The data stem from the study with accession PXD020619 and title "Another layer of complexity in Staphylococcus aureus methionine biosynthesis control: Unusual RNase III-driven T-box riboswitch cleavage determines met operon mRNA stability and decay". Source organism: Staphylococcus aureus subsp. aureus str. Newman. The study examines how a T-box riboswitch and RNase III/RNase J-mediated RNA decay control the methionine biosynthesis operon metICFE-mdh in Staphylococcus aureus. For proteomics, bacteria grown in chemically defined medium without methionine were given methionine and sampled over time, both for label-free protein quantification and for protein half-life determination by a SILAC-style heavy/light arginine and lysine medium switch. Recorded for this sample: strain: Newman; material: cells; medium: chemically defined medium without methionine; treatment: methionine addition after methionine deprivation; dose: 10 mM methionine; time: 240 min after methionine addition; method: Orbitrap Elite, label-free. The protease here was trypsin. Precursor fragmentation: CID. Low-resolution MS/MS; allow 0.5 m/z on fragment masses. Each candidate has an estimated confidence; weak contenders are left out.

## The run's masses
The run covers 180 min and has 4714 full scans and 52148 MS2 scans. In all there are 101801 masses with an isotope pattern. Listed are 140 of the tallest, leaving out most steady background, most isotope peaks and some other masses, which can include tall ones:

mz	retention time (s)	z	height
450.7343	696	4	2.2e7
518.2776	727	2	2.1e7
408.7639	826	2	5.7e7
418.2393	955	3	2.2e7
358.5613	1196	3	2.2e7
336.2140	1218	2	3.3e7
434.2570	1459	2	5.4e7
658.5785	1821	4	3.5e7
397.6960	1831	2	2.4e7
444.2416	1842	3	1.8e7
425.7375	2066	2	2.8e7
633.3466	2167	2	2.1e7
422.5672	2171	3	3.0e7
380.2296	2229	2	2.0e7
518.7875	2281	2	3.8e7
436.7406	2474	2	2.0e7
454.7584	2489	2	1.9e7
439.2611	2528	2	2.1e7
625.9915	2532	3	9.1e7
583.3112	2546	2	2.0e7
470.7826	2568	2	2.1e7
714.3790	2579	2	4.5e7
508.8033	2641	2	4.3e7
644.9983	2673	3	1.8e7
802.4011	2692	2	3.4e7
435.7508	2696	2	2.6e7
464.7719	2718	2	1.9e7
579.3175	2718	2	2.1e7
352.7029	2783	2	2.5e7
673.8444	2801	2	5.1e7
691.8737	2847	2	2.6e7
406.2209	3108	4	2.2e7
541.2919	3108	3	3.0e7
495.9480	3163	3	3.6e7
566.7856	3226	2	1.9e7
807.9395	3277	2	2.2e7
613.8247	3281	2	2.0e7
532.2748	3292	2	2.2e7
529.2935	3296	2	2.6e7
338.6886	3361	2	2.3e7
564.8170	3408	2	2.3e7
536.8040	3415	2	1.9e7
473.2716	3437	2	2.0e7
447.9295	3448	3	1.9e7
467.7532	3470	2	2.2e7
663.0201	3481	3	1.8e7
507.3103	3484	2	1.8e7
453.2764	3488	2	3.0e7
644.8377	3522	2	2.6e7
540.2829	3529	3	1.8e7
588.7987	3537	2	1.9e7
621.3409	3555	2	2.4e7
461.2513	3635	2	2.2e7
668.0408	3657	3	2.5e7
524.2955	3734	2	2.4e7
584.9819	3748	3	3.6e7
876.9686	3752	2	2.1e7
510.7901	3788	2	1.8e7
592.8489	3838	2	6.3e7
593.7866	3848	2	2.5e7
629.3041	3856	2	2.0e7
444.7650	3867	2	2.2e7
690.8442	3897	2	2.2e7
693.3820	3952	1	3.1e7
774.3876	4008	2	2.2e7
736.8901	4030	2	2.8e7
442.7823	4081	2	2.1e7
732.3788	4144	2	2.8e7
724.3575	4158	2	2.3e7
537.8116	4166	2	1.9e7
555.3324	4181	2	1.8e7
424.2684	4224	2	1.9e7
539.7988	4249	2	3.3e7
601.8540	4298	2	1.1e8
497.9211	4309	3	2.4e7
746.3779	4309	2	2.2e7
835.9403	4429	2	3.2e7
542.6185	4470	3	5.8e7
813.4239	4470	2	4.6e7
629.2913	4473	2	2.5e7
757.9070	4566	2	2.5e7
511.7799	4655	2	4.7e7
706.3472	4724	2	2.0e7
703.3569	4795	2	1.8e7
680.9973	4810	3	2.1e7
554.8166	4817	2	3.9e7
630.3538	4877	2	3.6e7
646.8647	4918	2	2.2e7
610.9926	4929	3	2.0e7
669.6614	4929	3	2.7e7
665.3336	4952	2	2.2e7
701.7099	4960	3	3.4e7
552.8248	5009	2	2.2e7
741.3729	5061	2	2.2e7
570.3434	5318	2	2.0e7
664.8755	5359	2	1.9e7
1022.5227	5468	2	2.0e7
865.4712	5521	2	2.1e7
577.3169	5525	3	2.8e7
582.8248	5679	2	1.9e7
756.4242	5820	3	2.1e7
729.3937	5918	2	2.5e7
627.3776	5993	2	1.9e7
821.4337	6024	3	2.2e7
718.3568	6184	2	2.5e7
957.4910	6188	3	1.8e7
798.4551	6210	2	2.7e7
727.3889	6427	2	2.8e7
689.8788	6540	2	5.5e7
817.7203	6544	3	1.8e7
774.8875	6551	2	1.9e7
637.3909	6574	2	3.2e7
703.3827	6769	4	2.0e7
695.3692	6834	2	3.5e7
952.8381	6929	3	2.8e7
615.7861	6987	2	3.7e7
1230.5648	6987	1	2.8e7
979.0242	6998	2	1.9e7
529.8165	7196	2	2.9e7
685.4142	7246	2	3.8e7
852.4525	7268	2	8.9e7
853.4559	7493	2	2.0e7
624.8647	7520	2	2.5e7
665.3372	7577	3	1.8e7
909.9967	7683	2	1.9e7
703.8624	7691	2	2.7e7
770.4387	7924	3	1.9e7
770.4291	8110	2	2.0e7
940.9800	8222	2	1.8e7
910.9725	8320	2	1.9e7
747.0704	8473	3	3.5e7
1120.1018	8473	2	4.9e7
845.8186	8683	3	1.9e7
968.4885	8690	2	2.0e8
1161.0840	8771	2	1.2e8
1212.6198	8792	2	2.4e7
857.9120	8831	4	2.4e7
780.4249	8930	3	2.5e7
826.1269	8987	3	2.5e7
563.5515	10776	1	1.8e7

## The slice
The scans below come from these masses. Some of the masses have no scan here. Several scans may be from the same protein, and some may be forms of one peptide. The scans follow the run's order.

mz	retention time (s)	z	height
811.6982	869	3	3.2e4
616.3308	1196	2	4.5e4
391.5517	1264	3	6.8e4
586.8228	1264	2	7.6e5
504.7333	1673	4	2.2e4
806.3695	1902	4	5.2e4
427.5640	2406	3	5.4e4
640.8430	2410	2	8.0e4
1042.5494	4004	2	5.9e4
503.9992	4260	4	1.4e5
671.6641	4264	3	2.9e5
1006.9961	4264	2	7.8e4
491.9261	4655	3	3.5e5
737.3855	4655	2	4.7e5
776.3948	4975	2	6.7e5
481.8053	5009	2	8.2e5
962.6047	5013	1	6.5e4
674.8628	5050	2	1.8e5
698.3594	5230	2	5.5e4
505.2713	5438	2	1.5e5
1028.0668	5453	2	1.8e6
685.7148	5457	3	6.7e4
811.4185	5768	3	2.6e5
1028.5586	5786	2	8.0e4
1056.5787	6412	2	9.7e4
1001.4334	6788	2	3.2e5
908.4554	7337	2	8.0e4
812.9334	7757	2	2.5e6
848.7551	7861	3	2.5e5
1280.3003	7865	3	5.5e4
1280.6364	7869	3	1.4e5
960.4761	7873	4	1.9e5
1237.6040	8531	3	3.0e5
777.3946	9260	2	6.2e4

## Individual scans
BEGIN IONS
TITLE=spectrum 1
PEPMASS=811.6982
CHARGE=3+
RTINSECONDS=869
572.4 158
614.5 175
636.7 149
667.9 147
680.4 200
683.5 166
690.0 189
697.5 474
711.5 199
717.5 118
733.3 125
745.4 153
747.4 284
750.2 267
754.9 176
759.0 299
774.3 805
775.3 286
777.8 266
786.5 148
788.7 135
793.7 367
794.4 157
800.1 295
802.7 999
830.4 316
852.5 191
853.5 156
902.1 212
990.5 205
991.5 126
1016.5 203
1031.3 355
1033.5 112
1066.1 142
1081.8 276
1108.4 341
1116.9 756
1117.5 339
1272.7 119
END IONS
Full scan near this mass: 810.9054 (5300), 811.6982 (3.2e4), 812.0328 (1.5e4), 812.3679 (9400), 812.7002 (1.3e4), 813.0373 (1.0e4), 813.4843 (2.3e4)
Putative IDs:
1. TVATSDNKDTQQQNQPEEDER, fairly high
Explained peaks:
m/z 774.3: y6
m/z 1116.9: y19^2
m/z 1031.3: y17^2
m/z 830.4: b15^2
m/z 775.3: y6 13C
m/z 1081.8: y18^2
m/z 1016.5: y8
m/z 572.4: b11-H2O^2
m/z 1033.5: b10

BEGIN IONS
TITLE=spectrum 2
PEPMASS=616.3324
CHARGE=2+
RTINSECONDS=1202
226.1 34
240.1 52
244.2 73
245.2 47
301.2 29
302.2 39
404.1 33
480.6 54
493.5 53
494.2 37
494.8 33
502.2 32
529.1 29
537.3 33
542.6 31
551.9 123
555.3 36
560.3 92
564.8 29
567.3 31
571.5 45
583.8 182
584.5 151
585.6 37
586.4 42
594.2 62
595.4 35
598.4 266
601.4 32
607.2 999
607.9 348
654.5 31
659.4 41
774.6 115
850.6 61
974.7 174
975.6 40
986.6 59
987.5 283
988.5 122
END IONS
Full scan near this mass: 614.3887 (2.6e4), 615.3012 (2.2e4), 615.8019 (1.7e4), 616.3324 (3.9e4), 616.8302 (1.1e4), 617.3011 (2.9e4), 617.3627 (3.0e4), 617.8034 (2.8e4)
Putative IDs:
1. EKSIDVTNTPK, high
Explained peaks:
m/z 607.2: p-H2O^2
m/z 974.7: y9
m/z 551.9: y10^2
m/z 774.6: y7
m/z 560.3: y5
m/z 244.2: y2
m/z 240.1: b2-H2O
m/z 659.4: y6
m/z 975.6: y9 13C
m/z 555.3: b5-H2O
m/z 226.1: y2-H2O
m/z 654.5: b6-H2O

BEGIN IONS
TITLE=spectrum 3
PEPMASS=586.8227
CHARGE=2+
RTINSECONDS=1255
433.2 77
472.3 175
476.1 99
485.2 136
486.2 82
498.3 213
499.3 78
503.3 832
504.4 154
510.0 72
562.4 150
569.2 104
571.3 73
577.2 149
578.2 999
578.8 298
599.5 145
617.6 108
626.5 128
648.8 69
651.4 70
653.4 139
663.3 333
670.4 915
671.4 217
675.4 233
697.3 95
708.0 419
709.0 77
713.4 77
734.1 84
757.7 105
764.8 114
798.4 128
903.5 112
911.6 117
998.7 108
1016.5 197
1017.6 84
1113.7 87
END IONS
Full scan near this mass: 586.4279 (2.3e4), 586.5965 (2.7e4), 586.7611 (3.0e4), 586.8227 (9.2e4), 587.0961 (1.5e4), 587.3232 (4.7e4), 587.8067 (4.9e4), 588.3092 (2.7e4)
Putative IDs:
1. RIVEGDQLSR, high
Explained peaks:
m/z 578.2: p-H2O^2
m/z 670.4: b6
m/z 503.3: y4
m/z 675.4: y6
m/z 671.4: b6 13C
m/z 498.3: b4
m/z 1016.5: y9
m/z 504.4: y4 13C
m/z 653.4: b6-NH3
m/z 798.4: b7
m/z 911.6: b8
m/z 903.5: y8
m/z 1017.6: y9 13C
m/z 499.3: b4 13C

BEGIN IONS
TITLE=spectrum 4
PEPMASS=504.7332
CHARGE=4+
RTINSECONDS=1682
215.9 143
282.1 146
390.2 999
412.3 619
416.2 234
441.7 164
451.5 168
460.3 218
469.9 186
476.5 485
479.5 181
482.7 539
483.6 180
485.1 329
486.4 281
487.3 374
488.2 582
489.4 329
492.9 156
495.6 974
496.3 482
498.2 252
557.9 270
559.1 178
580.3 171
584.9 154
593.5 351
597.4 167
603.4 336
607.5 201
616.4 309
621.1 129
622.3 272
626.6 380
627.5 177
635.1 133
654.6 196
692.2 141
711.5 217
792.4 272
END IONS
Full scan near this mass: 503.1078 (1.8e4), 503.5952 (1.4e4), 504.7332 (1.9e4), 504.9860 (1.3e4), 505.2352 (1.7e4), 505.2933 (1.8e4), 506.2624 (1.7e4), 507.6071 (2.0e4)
Putative IDs:
1. HALEENHATNNYHFYR, high
Explained peaks:
m/z 593.5: y9^2
m/z 603.4: y14^3
m/z 485.1: y3
m/z 616.4: b11^2
m/z 622.3: y4
m/z 557.9: y8^2
m/z 416.2: b7^2
m/z 580.3: b5

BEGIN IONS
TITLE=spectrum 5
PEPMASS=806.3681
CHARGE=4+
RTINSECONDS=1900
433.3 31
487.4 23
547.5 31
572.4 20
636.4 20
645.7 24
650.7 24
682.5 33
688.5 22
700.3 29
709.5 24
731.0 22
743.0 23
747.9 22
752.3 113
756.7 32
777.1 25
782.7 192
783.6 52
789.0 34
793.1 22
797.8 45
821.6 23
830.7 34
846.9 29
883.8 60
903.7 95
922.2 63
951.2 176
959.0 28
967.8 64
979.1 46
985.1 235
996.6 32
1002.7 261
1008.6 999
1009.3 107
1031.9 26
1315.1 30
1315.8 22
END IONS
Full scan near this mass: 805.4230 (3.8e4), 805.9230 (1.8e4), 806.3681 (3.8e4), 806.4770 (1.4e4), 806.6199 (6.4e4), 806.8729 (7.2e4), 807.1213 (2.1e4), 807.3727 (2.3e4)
Putative IDs:
1. TVATSDNKDTQQQNQPEEDERQGLN(deam)GYR, very low
Explained peaks:
m/z 782.7: y13^2
m/z 951.2: y24^3
m/z 903.7: y15^2
m/z 709.5: b13^2

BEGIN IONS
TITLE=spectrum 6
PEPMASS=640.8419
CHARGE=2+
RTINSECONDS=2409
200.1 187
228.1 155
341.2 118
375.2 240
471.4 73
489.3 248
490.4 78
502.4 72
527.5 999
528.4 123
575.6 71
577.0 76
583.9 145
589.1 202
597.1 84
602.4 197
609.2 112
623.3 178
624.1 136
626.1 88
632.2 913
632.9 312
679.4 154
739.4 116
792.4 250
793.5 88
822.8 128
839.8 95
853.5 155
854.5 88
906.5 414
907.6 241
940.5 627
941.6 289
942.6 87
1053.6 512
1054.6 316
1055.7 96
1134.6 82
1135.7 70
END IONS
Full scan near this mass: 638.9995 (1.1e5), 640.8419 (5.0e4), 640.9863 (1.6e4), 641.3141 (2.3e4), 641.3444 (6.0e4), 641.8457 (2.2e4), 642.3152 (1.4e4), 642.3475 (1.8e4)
Putative IDs:
1. NIISNHINPMK, high
Explained peaks:
m/z 527.5: y9^2
m/z 632.2: p-H2O^2
m/z 940.5: y8
m/z 1053.6: y9
m/z 906.5: b8
m/z 1054.6: y9 13C
m/z 941.6: y8 13C
m/z 792.4: b7
m/z 489.3: y4
m/z 907.6: b8 13C
m/z 375.2: y3
m/z 602.4: y5
m/z 200.1: a2
m/z 228.1: b2
m/z 853.5: y7
m/z 679.4: b6
m/z 583.9: y10^2
m/z 341.2: b3
m/z 739.4: y6
m/z 793.5: b7 13C
m/z 854.5: y7 13C
m/z 1134.6: b10
m/z 490.4: y4 13C
m/z 502.4: b9^2
m/z 1135.7: b10 13C

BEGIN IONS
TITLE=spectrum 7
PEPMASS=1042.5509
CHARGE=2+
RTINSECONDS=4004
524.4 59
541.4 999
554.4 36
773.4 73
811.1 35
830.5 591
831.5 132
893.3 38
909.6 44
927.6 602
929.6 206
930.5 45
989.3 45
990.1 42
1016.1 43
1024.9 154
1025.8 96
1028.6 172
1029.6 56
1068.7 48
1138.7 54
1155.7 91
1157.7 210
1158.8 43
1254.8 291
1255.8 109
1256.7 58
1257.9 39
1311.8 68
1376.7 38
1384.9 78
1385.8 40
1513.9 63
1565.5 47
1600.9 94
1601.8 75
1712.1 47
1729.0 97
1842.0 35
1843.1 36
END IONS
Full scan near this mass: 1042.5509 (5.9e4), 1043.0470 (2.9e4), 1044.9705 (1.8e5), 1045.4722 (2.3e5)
Putative IDs:
1. NKLQSEQVEVVGPIQMER, fairly high
Explained peaks:
m/z 927.6: b8
m/z 830.5: y7
m/z 1254.8: b11
m/z 1157.7: y10
m/z 929.6: y8
m/z 1028.6: y9
m/z 831.5: y7 13C
m/z 1255.8: b11 13C
m/z 1729.0: y15
m/z 1600.9: y14
m/z 1155.7: b10
m/z 1384.9: y12
m/z 1601.8: y14 13C
m/z 773.4: y6
m/z 1311.8: b12
m/z 1513.9: y13
m/z 1029.6: y9 13C
m/z 1138.7: b10-NH3
m/z 930.5: y8 13C
m/z 909.6: b8-H2O
m/z 1158.8: y10 13C
m/z 1385.8: y12 13C
m/z 554.4: b5-NH3
m/z 1843.1: y16 13C
m/z 1842.0: y16

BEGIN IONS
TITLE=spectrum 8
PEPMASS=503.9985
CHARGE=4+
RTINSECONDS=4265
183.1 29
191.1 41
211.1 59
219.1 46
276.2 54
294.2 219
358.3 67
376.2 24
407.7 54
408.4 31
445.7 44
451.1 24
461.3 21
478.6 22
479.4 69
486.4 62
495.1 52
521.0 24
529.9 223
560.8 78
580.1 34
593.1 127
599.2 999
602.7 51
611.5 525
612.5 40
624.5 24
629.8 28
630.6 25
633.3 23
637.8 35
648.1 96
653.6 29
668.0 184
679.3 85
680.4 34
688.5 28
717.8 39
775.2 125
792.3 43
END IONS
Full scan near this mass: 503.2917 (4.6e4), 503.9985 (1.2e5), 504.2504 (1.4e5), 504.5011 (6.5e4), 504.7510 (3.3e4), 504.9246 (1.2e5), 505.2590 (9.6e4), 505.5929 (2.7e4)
Putative IDs:
1. AFDMDVLYTGPNRKEEK, high
Explained peaks:
m/z 599.2: y15^3
m/z 611.5: y10^2
m/z 529.9: y9^2
m/z 668.0: y11^2
m/z 593.1: y15-H2O^3
m/z 775.2: y13^2
m/z 648.1: y16^3
m/z 679.3: b6
m/z 479.4: y8^2
m/z 276.2: y2
m/z 219.1: b2
m/z 792.3: b7
m/z 191.1: a2
m/z 580.1: b5
m/z 680.4: b6 13C

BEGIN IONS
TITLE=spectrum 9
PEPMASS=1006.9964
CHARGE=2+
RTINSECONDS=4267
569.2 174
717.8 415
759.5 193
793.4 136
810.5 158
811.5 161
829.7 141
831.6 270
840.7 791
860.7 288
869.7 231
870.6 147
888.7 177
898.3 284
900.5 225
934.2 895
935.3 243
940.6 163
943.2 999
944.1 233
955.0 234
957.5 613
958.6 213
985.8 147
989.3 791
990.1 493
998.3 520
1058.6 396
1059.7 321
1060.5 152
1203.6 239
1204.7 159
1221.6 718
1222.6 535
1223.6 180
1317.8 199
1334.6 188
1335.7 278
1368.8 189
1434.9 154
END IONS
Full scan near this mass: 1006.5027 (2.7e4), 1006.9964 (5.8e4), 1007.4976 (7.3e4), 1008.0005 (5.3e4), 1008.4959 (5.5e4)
Putative IDs:
1. AFDMDVLYTGPNRKEEK, fairly high
Explained peaks:
m/z 934.2: b16^2
m/z 840.7: y14^2
m/z 1221.6: y10
m/z 957.5: y8
m/z 1222.6: y10 13C
m/z 998.3: p-H2O^2
m/z 717.8: y12^2
m/z 1058.6: y9
m/z 1059.7: y9 13C
m/z 1203.6: y10-H2O
m/z 869.7: b15^2
m/z 900.5: y7
m/z 958.6: y8 13C
m/z 1317.8: y11-NH3
m/z 1334.6: y11
m/z 940.6: y8-NH3
m/z 1204.7: y10-H2O 13C

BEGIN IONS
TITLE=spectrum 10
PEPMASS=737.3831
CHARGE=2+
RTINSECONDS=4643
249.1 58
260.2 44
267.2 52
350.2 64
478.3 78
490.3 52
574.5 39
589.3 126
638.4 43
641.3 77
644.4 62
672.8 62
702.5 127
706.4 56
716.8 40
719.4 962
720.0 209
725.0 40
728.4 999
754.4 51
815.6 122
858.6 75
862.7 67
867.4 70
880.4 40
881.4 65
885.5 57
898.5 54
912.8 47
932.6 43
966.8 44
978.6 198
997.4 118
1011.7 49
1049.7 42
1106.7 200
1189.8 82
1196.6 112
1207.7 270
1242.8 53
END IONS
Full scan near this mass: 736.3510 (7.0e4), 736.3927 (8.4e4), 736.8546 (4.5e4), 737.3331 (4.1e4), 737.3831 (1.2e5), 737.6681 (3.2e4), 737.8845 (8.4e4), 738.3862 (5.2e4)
Putative IDs:
1. EHTGAYLIVDDLK, high
Explained peaks:
m/z 728.4: p-H2O^2
m/z 1207.7: y11
m/z 1106.7: y10
m/z 978.6: y8
m/z 702.5: y6
m/z 589.3: y5
m/z 815.6: y7
m/z 1196.6: b11-H2O
m/z 1189.8: y11-H2O
m/z 478.3: b5-H2O
m/z 641.3: b6-H2O
m/z 867.4: b8-H2O
m/z 350.2: b3-H2O
m/z 249.1: b2-H2O
m/z 885.5: b8
m/z 490.3: y4
m/z 267.2: b2
m/z 754.4: b7-H2O
m/z 260.2: y2
m/z 1049.7: y9

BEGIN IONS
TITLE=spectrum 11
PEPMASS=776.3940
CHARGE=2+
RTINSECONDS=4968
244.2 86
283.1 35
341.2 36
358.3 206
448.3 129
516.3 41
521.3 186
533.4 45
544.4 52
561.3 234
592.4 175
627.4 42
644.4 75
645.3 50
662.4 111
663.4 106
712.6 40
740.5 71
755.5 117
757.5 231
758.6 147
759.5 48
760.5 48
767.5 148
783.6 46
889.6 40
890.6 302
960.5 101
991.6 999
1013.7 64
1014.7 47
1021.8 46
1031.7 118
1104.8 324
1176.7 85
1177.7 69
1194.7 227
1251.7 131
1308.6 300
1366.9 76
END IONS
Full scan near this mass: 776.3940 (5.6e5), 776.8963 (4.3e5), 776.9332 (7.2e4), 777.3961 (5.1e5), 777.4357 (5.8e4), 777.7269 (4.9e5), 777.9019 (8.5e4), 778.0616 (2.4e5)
Putative IDs:
1. NADFITINAAYNPK, high
Explained peaks:
m/z 991.6: y9
m/z 1104.8: y10
m/z 890.6: y8
m/z 1308.6: b12
m/z 561.3: b5
m/z 757.5: b7-H2O
m/z 1194.7: b11
m/z 358.3: y3
m/z 521.3: y4
m/z 592.4: y5
m/z 767.5: p-H2O^2
m/z 758.6: b7-H2O 13C
m/z 1251.7: y11
m/z 448.3: b4
m/z 1031.7: b10
m/z 662.4: b6
m/z 663.4: y6
m/z 960.5: b9
m/z 244.2: y2
m/z 1176.7: b11-H2O
m/z 1366.9: y12
m/z 644.4: b6-H2O
m/z 1013.7: b10-H2O
m/z 533.4: a5
m/z 889.6: b8
m/z 341.2: y3-NH3
m/z 283.1: b3-H2O

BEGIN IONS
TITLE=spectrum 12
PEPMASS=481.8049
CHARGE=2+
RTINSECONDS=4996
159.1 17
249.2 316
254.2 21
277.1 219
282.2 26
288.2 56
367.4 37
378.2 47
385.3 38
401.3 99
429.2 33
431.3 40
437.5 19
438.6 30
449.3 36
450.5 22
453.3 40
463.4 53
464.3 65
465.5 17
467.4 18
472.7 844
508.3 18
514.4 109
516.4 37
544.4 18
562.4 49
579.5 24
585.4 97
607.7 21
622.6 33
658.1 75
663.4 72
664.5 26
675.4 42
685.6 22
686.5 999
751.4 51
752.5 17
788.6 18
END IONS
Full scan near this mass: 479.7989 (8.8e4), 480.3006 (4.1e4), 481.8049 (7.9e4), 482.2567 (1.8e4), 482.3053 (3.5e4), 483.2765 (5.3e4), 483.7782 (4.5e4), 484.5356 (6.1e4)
Putative IDs:
1. YITAILLR, high
Explained peaks:
m/z 686.5: y6
m/z 472.7: p-H2O^2
m/z 249.2: a2
m/z 277.1: b2
m/z 514.4: y4
m/z 401.3: y3
m/z 585.4: y5
m/z 288.2: y2
m/z 562.4: b5
m/z 378.2: b3
m/z 675.4: b6
m/z 431.3: b4-H2O
m/z 449.3: b4
m/z 788.6: b7

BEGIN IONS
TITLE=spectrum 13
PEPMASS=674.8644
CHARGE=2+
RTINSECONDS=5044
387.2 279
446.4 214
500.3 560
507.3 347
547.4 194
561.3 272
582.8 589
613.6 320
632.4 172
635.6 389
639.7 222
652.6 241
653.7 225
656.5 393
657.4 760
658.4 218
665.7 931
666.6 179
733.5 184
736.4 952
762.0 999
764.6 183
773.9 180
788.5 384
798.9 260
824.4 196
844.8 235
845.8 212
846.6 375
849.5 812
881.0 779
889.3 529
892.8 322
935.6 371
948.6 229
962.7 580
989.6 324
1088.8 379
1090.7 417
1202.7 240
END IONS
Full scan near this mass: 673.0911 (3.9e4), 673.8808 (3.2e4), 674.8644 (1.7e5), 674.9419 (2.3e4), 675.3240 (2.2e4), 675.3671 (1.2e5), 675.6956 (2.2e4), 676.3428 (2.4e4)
Putative IDs:
1. AITQFINDDALK, fairly high
Explained peaks:
m/z 665.7: p-H2O^2
m/z 582.8: y10^2
m/z 788.5: y7
m/z 935.6: y8
m/z 561.3: y5 or b5
m/z 1202.7: b11
m/z 639.7: y11^2
m/z 446.4: y4

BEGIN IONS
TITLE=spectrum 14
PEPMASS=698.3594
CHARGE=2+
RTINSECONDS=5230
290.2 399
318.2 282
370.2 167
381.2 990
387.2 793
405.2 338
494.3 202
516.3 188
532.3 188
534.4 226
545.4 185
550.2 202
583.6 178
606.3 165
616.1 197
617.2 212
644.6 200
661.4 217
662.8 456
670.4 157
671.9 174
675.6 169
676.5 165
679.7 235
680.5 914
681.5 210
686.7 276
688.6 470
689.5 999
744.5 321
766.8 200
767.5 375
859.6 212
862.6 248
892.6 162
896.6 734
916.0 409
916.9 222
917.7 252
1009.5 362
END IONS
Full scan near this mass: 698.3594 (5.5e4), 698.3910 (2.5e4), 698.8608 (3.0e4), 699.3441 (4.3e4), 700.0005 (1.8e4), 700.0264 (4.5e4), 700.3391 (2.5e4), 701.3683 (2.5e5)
Putative IDs:
1. LAAMIEGC(cam)YVLR, high
Explained peaks:
m/z 689.5: p-H2O^2
m/z 387.2: b4 or y3
m/z 896.6: y7
m/z 767.5: y6
m/z 1009.5: y8 or b9
m/z 550.2: y4
m/z 532.3: y4-H2O

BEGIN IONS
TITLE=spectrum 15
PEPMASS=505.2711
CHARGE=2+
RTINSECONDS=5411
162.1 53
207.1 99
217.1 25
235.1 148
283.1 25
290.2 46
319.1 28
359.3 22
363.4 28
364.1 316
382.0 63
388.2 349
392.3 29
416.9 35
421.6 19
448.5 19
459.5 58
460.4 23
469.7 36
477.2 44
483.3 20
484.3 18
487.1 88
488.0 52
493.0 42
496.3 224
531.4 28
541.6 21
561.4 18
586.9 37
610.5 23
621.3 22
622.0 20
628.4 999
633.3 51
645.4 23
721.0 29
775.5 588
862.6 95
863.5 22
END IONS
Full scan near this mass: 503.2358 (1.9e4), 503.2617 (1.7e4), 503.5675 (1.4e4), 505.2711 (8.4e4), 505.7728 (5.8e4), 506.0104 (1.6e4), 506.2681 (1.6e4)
Putative IDs:
1. FSFPGDVIK, high
Explained peaks:
m/z 628.4: y6
m/z 775.5: y7
m/z 388.2: y7^2
m/z 364.1: b3-H2O
m/z 496.3: p-H2O^2
m/z 235.1: b2
m/z 207.1: a2
m/z 862.6: y8
m/z 382.0: b3
m/z 633.3: b6-H2O
m/z 531.4: y5
m/z 217.1: b2-H2O
m/z 359.3: y3

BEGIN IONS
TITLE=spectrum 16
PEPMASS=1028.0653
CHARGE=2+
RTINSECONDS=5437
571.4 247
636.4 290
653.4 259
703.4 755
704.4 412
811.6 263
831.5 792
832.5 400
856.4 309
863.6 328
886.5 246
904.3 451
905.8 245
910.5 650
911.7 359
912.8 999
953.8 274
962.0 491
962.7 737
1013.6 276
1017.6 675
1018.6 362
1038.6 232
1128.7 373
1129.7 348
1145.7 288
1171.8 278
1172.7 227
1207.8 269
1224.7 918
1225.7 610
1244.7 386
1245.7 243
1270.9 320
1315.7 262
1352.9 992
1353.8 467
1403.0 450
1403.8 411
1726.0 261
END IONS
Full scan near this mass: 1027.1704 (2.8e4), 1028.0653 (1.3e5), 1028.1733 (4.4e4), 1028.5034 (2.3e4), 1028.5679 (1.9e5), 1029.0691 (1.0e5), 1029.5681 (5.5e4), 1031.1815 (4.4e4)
Putative IDs:
1. IVANAAISAVQGEKPQFVVN, high
Explained peaks:
m/z 912.8: b18^2
m/z 1352.9: b14
m/z 1224.7: b13
m/z 831.5: y7
m/z 703.4: y6
m/z 1017.6: y9
m/z 910.5: b10
m/z 1225.7: b13 13C
m/z 1353.8: b14 13C
m/z 704.4: y6 13C
m/z 832.5: y7 13C
m/z 1244.7: y11
m/z 1018.6: y9 13C
m/z 911.7: b10 13C
m/z 636.4: b7-NH3
m/z 1145.7: y10
m/z 1207.8: b13-NH3
m/z 811.6: b9
m/z 1315.7: y12
m/z 653.4: b7
m/z 886.5: y17^2
m/z 1245.7: y11 13C
m/z 1038.6: b11

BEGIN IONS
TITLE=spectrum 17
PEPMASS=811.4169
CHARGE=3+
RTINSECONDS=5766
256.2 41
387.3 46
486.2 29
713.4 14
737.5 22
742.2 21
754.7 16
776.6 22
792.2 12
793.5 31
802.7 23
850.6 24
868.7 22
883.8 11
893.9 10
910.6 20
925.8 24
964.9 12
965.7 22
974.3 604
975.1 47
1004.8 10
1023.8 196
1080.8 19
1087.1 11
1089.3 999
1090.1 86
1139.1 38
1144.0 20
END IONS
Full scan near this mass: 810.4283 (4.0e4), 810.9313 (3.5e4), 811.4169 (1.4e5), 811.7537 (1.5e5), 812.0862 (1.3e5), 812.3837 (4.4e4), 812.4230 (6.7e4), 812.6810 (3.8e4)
Putative IDs:
1. (cam)-VVMVPNTPTEKDDVIAENYLK, medium
Explained peaks:
m/z 1089.3: y19^2
m/z 974.3: y17^2
m/z 1023.8: y18^2
m/z 387.3: b3
m/z 256.2: b2
m/z 486.2: b4
m/z 850.6: y7
m/z 925.8: y16^2
m/z 737.5: y6
m/z 868.7: y15^2

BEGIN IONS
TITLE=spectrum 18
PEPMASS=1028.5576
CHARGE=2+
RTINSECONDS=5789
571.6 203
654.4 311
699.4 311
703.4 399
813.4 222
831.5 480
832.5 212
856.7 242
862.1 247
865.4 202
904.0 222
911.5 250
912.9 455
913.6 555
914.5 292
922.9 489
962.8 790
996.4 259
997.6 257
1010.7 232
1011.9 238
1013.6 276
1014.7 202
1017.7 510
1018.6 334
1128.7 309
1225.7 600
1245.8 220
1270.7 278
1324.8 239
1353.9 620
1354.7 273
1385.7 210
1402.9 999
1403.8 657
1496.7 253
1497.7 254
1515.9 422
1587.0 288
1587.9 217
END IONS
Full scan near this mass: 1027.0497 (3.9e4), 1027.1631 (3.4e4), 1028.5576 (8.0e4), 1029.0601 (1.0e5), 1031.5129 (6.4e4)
Relative to scan 16, the neutral mass is about 0.98 Da heavier. The peaks in common include that scan's y6, y7 and y9.
Putative IDs:
1. IVAN(deam)AAISAVQGEKPQFVVN, fairly high
Explained peaks:
m/z 1402.9: y13
m/z 962.8: b19^2
m/z 1403.8: y13 13C
m/z 1353.9: b14
m/z 1225.7: b13
m/z 1017.7: y9
m/z 922.9: y18^2
m/z 831.5: y7
m/z 1515.9: y14
m/z 703.4: y6
m/z 1018.6: y9 13C
m/z 654.4: b7
m/z 1587.0: y15
m/z 1354.7: b14 13C
m/z 911.5: b10
m/z 1587.9: y15 13C
m/z 832.5: y7 13C
m/z 1385.7: y13-NH3

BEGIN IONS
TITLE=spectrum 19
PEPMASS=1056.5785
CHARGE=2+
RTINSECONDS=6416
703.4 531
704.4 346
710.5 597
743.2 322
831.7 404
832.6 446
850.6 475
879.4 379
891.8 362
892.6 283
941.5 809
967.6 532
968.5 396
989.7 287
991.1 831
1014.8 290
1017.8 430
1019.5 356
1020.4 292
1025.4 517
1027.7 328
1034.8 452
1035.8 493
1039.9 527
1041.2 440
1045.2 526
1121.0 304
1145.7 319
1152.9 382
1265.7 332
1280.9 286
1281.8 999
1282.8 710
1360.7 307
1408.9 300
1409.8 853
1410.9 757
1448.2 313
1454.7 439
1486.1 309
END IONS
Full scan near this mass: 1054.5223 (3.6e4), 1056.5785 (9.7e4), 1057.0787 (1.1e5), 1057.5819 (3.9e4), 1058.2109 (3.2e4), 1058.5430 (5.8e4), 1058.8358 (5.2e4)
Putative IDs:
1. (cam)-IVANAAISAVQGEKPQFVVN, low
Explained peaks:
m/z 1281.8: b13
m/z 1409.8: b14
m/z 1410.9: b14 13C
m/z 1282.8: b13 13C
m/z 710.5: b7
m/z 967.6: b10
m/z 703.4: y6
m/z 968.5: b10 13C
m/z 1145.7: y10

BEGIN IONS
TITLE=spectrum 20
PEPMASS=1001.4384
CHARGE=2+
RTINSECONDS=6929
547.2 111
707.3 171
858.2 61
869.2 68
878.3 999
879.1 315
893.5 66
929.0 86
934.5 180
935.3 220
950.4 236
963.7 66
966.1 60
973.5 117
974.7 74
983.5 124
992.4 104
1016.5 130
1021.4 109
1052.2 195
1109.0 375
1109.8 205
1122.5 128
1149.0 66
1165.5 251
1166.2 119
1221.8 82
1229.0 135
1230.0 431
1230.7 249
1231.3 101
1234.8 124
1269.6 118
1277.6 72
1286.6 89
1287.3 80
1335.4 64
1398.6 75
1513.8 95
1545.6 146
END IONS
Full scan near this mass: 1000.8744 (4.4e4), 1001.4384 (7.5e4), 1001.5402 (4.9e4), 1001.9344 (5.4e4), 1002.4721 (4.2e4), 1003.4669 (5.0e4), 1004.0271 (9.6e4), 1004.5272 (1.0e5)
Putative IDs:
1. QGATVFEFTAGWC(cam)PDC(cam)R, fairly high
Explained peaks:
m/z 950.4: y7
m/z 707.3: y5
m/z 1545.6: y12
m/z 1122.5: y9
m/z 1269.6: y10
m/z 547.2: y4
m/z 1021.4: y8
m/z 992.4: p-H2O^2
m/z 1398.6: y11
m/z 1277.6: b12-H2O
m/z 893.5: y6
m/z 963.7: b9-H2O

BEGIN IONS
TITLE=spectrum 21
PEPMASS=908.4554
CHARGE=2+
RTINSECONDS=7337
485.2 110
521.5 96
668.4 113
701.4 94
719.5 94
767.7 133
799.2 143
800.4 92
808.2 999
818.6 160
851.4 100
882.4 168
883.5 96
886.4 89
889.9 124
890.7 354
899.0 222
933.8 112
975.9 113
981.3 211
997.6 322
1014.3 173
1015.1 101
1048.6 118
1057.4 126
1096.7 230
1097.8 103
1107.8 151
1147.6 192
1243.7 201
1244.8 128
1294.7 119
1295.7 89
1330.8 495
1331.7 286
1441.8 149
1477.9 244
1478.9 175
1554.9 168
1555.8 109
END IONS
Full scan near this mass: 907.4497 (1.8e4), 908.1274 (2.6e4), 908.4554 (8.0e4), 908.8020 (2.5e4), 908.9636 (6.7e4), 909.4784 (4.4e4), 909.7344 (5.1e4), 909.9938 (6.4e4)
Putative IDs:
1. LSHFSFVDDVFFINK with an M+1 precursor, fairly high
Explained peaks:
m/z 808.2: y13^2
m/z 1330.8: y11
m/z 997.6: y8
m/z 1331.7: y11 13C
m/z 1477.9: y12
m/z 1096.7: y9
m/z 899.0: p-H2O^2
m/z 1243.7: y10
m/z 1147.6: b10
m/z 1478.9: y12 13C
m/z 1554.9: b13
m/z 818.6: b7
m/z 1441.8: b12
m/z 767.7: y6
m/z 1244.8: y10 13C
m/z 1294.7: b11
m/z 1048.6: b9
m/z 668.4: y5
m/z 1555.8: b13 13C
m/z 1097.8: y9 13C
m/z 521.5: y4
m/z 701.4: b6-H2O
m/z 719.5: b6
m/z 1295.7: b11 13C

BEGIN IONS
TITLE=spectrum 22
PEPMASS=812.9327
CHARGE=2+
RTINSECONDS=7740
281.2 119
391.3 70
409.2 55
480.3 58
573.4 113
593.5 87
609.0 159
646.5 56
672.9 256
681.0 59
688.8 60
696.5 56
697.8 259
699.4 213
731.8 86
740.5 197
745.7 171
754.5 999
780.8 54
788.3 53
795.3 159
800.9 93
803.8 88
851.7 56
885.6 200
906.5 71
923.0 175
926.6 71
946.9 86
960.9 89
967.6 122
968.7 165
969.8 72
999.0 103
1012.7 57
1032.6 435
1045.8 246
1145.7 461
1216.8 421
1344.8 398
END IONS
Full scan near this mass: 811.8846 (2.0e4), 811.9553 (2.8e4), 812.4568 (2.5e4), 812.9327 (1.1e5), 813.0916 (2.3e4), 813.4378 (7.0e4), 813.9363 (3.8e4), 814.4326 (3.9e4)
Putative IDs:
1. KSIEQIDAFLAQYV, high
Explained peaks:
m/z 754.5: b13^2
m/z 1145.7: b10
m/z 1032.6: b9
m/z 1216.8: b11
m/z 1344.8: b12
m/z 672.9: b12^2
m/z 699.4: b6
m/z 885.6: b8
m/z 740.5: y6
m/z 745.7: b13-H2O^2
m/z 609.0: b11^2
m/z 281.2: y2
m/z 573.4: b10^2
m/z 803.8: p-H2O^2
m/z 593.5: y5
m/z 926.6: y8
m/z 391.3: y3-H2O
m/z 480.3: y4
m/z 409.2: y3

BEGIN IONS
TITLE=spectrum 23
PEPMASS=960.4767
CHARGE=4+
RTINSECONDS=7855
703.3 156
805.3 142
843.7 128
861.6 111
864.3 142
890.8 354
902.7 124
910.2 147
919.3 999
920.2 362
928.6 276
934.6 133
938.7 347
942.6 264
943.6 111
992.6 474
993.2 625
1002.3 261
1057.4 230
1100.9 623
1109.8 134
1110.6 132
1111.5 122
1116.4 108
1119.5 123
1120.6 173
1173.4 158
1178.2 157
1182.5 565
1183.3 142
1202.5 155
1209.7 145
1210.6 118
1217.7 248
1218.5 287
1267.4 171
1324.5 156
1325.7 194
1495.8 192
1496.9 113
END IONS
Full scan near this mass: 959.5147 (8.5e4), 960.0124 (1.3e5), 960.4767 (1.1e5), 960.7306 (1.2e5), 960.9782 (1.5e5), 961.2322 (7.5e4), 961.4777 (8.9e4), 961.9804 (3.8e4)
Putative IDs:
1. KLQDDC(cam)PSAYQVAYSEFGPVVAAHLGSGGLGLGYVGR, fairly high
Explained peaks:
m/z 919.3: y20^2
m/z 1100.9: y23^2
m/z 1182.5: y24^2
m/z 992.6: y21^2
m/z 890.8: y19^2
m/z 928.6: b16^2
m/z 1002.3: b17^2
m/z 1217.7: y25^2
m/z 1057.4: y22^2
m/z 1325.7: y14-NH3
m/z 1267.4: y26^2
m/z 1178.2: b21^2
m/z 703.3: b12^2 or y7-H2O
m/z 910.2: y20-H2O^2

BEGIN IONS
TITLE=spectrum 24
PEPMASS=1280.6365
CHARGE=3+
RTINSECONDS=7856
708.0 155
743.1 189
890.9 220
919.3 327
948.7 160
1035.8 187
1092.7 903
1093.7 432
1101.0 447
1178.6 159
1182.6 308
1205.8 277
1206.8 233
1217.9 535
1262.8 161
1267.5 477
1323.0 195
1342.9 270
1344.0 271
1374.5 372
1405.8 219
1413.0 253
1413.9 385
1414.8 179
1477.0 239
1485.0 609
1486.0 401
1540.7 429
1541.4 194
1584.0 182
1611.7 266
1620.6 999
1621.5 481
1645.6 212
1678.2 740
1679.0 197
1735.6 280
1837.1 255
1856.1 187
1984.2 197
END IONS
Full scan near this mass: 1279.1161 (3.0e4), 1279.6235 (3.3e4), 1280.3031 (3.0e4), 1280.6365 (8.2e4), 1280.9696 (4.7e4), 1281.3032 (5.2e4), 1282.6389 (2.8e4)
Putative IDs:
1. KLQDDC(cam)PSAYQVAYSEFGPVVAAHLGSGGLGLGYVGR with an M+1 precursor, very low
Explained peaks:
m/z 1620.6: y32^2
m/z 1092.7: y12
m/z 1678.2: y33^2
m/z 1485.0: y16
m/z 1217.9: y25^2
m/z 1267.5: y26^2
m/z 1101.0: y23^2
m/z 1093.7: y12 13C
m/z 1540.7: y31^2
m/z 1486.0: y16 13C
m/z 1413.9: y15
m/z 1374.5: b25^2
m/z 919.3: y20^2
m/z 1182.6: y24^2
m/z 1735.6: y34^2
m/z 1205.8: y13
m/z 1344.0: y14 13C
m/z 1342.9: y14
m/z 1837.1: y20
m/z 1413.0: y28^2
m/z 1206.8: y13 13C
m/z 890.9: y19^2
m/z 1405.8: b12
m/z 1984.2: y21
m/z 743.1: y16^2
m/z 1856.1: y36^2
m/z 1035.8: y11
m/z 1584.0: y17
m/z 1414.8: y15 13C
m/z 948.7: y10
m/z 1178.6: b10

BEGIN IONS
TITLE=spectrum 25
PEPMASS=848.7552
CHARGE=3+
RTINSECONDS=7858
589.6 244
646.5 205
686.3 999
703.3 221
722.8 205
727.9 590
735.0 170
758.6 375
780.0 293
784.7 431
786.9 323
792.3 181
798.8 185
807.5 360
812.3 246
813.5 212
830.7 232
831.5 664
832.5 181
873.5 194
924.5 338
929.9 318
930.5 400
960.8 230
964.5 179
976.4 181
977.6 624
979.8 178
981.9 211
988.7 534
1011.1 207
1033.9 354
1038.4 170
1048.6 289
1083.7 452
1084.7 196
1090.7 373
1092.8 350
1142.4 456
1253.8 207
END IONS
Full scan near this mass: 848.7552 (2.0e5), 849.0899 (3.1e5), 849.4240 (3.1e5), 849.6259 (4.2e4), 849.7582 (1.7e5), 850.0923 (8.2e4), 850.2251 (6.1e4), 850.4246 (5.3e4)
Putative IDs:
1. SGSKDFQDVVDLYIQYPDIVDK, fairly high
Explained peaks:
m/z 686.3: y6
m/z 977.6: y8
m/z 727.9: b13^2
m/z 1142.4: b20^2
m/z 784.7: b14^2
m/z 1090.7: y9
m/z 1092.8: b19^2
m/z 929.9: b16^2
m/z 589.6: y5
m/z 1253.8: y10
m/z 646.5: b12^2
m/z 964.5: b9

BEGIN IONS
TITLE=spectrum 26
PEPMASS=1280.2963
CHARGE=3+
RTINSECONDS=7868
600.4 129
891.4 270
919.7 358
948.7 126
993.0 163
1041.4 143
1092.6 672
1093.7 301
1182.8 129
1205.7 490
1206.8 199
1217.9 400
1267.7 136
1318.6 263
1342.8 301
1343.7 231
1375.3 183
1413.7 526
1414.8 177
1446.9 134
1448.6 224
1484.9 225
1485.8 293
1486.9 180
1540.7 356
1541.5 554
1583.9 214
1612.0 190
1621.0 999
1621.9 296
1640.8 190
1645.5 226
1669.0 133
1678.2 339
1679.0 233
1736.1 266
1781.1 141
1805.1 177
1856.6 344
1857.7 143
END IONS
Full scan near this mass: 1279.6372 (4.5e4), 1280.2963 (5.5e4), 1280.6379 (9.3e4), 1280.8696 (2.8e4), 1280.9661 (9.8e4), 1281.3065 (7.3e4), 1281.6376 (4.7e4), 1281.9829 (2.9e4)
Putative IDs:
1. KLQDDC(cam)PSAYQVAYSEFGPVVAAHLGSGGLGLGYVGR, medium
2. KLQEDC(cam)PSGYQVAYSEFGPVVAAHLGSGGLGLGYVGR, very low
Another sequence also explains some of the peaks.
Explained peaks (first sequence):
m/z 1092.6: y12
m/z 1413.7: y15
m/z 1205.7: y13
m/z 1217.9: y25^2
m/z 1540.7: y31^2
m/z 1678.2: y33^2
m/z 1093.7: y12 13C
m/z 1342.8: y14
m/z 1343.7: y14 13C
m/z 1484.9: y16
m/z 1448.6: y29^2
m/z 1583.9: y17
m/z 1206.8: y13 13C
m/z 1414.8: y15 13C
m/z 993.0: y21^2 or b17-H2O^2
m/z 1267.7: y26^2
m/z 1669.0: y33-H2O^2
m/z 600.4: b5
m/z 948.7: y10

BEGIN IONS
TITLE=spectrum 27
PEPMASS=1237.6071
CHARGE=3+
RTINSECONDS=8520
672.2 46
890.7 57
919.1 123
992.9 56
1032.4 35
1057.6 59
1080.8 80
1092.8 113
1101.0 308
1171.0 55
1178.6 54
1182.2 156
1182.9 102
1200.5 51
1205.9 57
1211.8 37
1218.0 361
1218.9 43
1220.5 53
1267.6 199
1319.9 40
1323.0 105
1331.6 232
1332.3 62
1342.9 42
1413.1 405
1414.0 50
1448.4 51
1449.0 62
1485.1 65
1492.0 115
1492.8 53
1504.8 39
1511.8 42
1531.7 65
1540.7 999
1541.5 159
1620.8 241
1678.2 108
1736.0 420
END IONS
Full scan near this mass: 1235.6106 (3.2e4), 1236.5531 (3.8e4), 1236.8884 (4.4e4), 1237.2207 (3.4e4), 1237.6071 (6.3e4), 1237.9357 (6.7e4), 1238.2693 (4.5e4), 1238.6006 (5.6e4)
Against scan 23, this peptide measures about 128.08 Da lighter. Shared peaks include that scan's y19^2, y20^2, y21^2, y23^2, y24^2, y25^2 and y26^2.
Putative IDs:
1. LQDDC(cam)PSAYQVAYSEFGPVVAAHLGSGGLGLGYVGR, high
Explained peaks:
m/z 1540.7: y31^2
m/z 1413.1: y28^2
m/z 1218.0: y25^2
m/z 1101.0: y23^2
m/z 1620.8: y32^2
m/z 1331.6: y27^2
m/z 1267.6: y26^2
m/z 1182.2: y24^2
m/z 919.1: y20^2
m/z 1492.0: y30^2
m/z 1092.8: y12
m/z 1678.2: y33^2
m/z 1080.8: y32^3
m/z 1485.1: y16
m/z 1205.9: y13
m/z 890.7: y19^2
m/z 992.9: y21^2
m/z 1178.6: b10
m/z 1448.4: y29^2
m/z 672.2: y14^2
m/z 1511.8: b13
m/z 1342.9: y14
m/z 1032.4: b9-H2O

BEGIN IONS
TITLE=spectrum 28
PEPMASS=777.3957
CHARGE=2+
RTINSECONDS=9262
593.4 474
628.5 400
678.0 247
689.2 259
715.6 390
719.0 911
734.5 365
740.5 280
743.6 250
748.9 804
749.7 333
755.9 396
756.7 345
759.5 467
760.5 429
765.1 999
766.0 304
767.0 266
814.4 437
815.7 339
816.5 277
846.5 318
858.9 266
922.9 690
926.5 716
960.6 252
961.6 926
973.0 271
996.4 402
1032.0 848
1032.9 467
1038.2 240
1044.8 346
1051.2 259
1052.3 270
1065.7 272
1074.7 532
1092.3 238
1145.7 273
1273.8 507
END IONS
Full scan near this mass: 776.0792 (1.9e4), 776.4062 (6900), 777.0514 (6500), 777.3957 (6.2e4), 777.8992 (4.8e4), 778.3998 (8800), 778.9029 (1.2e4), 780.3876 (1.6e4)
Relative to scan 22, the neutral mass is about 71.07 Da lighter. Shared peaks include scan 22's y5, y6 and y8. Moved by the same mass: scan 22's b6 to 628.5 (b5 here), b8 to 814.4 (b7 here), b9 to 961.6 (b8 here), b10 to 1074.7 (b9 here), b11 to 1145.7 (b10 here).
Putative IDs:
1. (cam)-SIEQIDAFLAQYV, medium
Explained peaks:
m/z 961.6: b8
m/z 926.5: y8
m/z 1074.7: b9
m/z 1273.8: b11
m/z 593.4: y5
m/z 814.4: b7
m/z 628.5: b5
m/z 740.5: y6
m/z 1145.7: b10

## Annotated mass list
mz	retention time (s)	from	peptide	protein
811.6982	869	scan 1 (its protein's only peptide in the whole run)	TVATSDNKDTQQQNQPEEDER	Uncharacterized protein (A0A0H3KJ14) (rests on one peptide)
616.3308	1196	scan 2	EKSIDVTNTPK	SAV2305
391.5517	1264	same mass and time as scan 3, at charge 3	RIVEGDQLSR	SAV2305
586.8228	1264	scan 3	RIVEGDQLSR	SAV2305
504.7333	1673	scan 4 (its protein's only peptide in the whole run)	HALEENHATNNYHFYR	cvfC (rests on one peptide)
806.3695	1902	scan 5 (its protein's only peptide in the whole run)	TVATSDNKDTQQQNQPEEDERQGLN(deam)GYR (only a guess)	Uncharacterized protein (A0A0H3KJ14), if the peptide is right (rests on one peptide)
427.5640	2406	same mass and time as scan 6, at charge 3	NIISNHINPMK	Uncharacterized protein (A0A0H3KEQ6)
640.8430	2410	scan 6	NIISNHINPMK	Uncharacterized protein (A0A0H3KEQ6)
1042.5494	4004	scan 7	NKLQSEQVEVVGPIQMER	Glyoxalase-like domain-containing protein (A0A0H3K9Z4)
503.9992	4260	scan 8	AFDMDVLYTGPNRKEEK	SAV2305
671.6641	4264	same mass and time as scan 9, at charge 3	AFDMDVLYTGPNRKEEK	SAV2305
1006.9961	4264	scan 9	AFDMDVLYTGPNRKEEK	SAV2305
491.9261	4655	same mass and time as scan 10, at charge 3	EHTGAYLIVDDLK	Uncharacterized protein (A0A0H3K6S0)
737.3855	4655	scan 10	EHTGAYLIVDDLK	Uncharacterized protein (A0A0H3K6S0)
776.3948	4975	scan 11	NADFITINAAYNPK	SAV2305
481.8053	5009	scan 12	YITAILLR	tarJ
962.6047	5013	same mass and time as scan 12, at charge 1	YITAILLR	tarJ
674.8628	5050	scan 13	AITQFINDDALK	Uncharacterized protein (A0A0H3KEQ6)
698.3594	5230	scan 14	LAAMIEGC(cam)YVLR	Uncharacterized protein (A0A0H3K6S0)
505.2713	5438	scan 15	FSFPGDVIK	Glyoxalase-like domain-containing protein (A0A0H3K9Z4)
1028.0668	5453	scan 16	IVANAAISAVQGEKPQFVVN	SAV2305
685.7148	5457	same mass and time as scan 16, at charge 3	IVANAAISAVQGEKPQFVVN	SAV2305
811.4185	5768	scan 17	(cam)-VVMVPNTPTEKDDVIAENYLK (uncertain)	tarJ, if the peptide is right
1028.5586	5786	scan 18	IVAN(deam)AAISAVQGEKPQFVVN	SAV2305
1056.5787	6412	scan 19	(cam)-IVANAAISAVQGEKPQFVVN (only a guess)	SAV2305, if the peptide is right
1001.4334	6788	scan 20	QGATVFEFTAGWC(cam)PDC(cam)R	Thioredoxin homolog (A0A0H3K931)
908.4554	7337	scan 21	LSHFSFVDDVFFINK with an M+1 precursor	tarJ
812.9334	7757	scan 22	KSIEQIDAFLAQYV	Thioredoxin homolog (A0A0H3K931)
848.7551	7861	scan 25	SGSKDFQDVVDLYIQYPDIVDK	tarJ
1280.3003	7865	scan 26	KLQDDC(cam)PSAYQVAYSEFGPVVAAHLGSGGLGLGYVGR (uncertain)	Uncharacterized protein (A0A0H3K6S0), if the peptide is right
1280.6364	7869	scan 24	KLQDDC(cam)PSAYQVAYSEFGPVVAAHLGSGGLGLGYVGR with an M+1 precursor (only a guess)	Uncharacterized protein (A0A0H3K6S0), if the peptide is right
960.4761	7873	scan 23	KLQDDC(cam)PSAYQVAYSEFGPVVAAHLGSGGLGLGYVGR	Uncharacterized protein (A0A0H3K6S0)
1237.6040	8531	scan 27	LQDDC(cam)PSAYQVAYSEFGPVVAAHLGSGGLGLGYVGR	Uncharacterized protein (A0A0H3K6S0)
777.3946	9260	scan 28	(cam)-SIEQIDAFLAQYV (uncertain)	Thioredoxin homolog (A0A0H3K931), if the peptide is right

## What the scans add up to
- Scans 2, 3, 8, 9, 11, 16 and 18: 5 peptides of Putative 2-hydroxyacid dehydrogenase SAV2305 (SAV2305, Q99RW8). These scans cover residues 87-97, 117-126, 166-182, 199-212 and 298-317 of its 317 residues. Scan 19 may belong here too.
- Scans 6 and 13: 2 peptides of Uncharacterized protein (NWMN_0559, A0A0H3KEQ6). These scans cover residues 34-45 and 456-466 of its 469 residues.
- Scans 7 and 15: 2 peptides of Glyoxalase-like domain-containing protein (NWMN_2164, A0A0H3K9Z4). These scans cover residues 18-26 and 102-119 of its 254 residues.
- Scans 10, 14, 23 and 27: 4 peptides of Uncharacterized protein (NWMN_0718, A0A0H3K6S0). These scans cover residues 120-131, 154-166 and 247-283 of its 288 residues. Scans 24 and 26 may belong here too.
- Scans 12, 21 and 25: 3 peptides of Ribulose-5-phosphate reductase (tarJ, A0A0H3K5U9). These scans cover residues 177-184, 202-216 and 282-303 of its 341 residues. Scan 17 may belong here too.
- Scans 20 and 22: 2 peptides of Thioredoxin homolog (NWMN_1637, A0A0H3K931). These scans cover residues 15-31 and 90-103 of its 103 residues. Scan 28 may belong here too.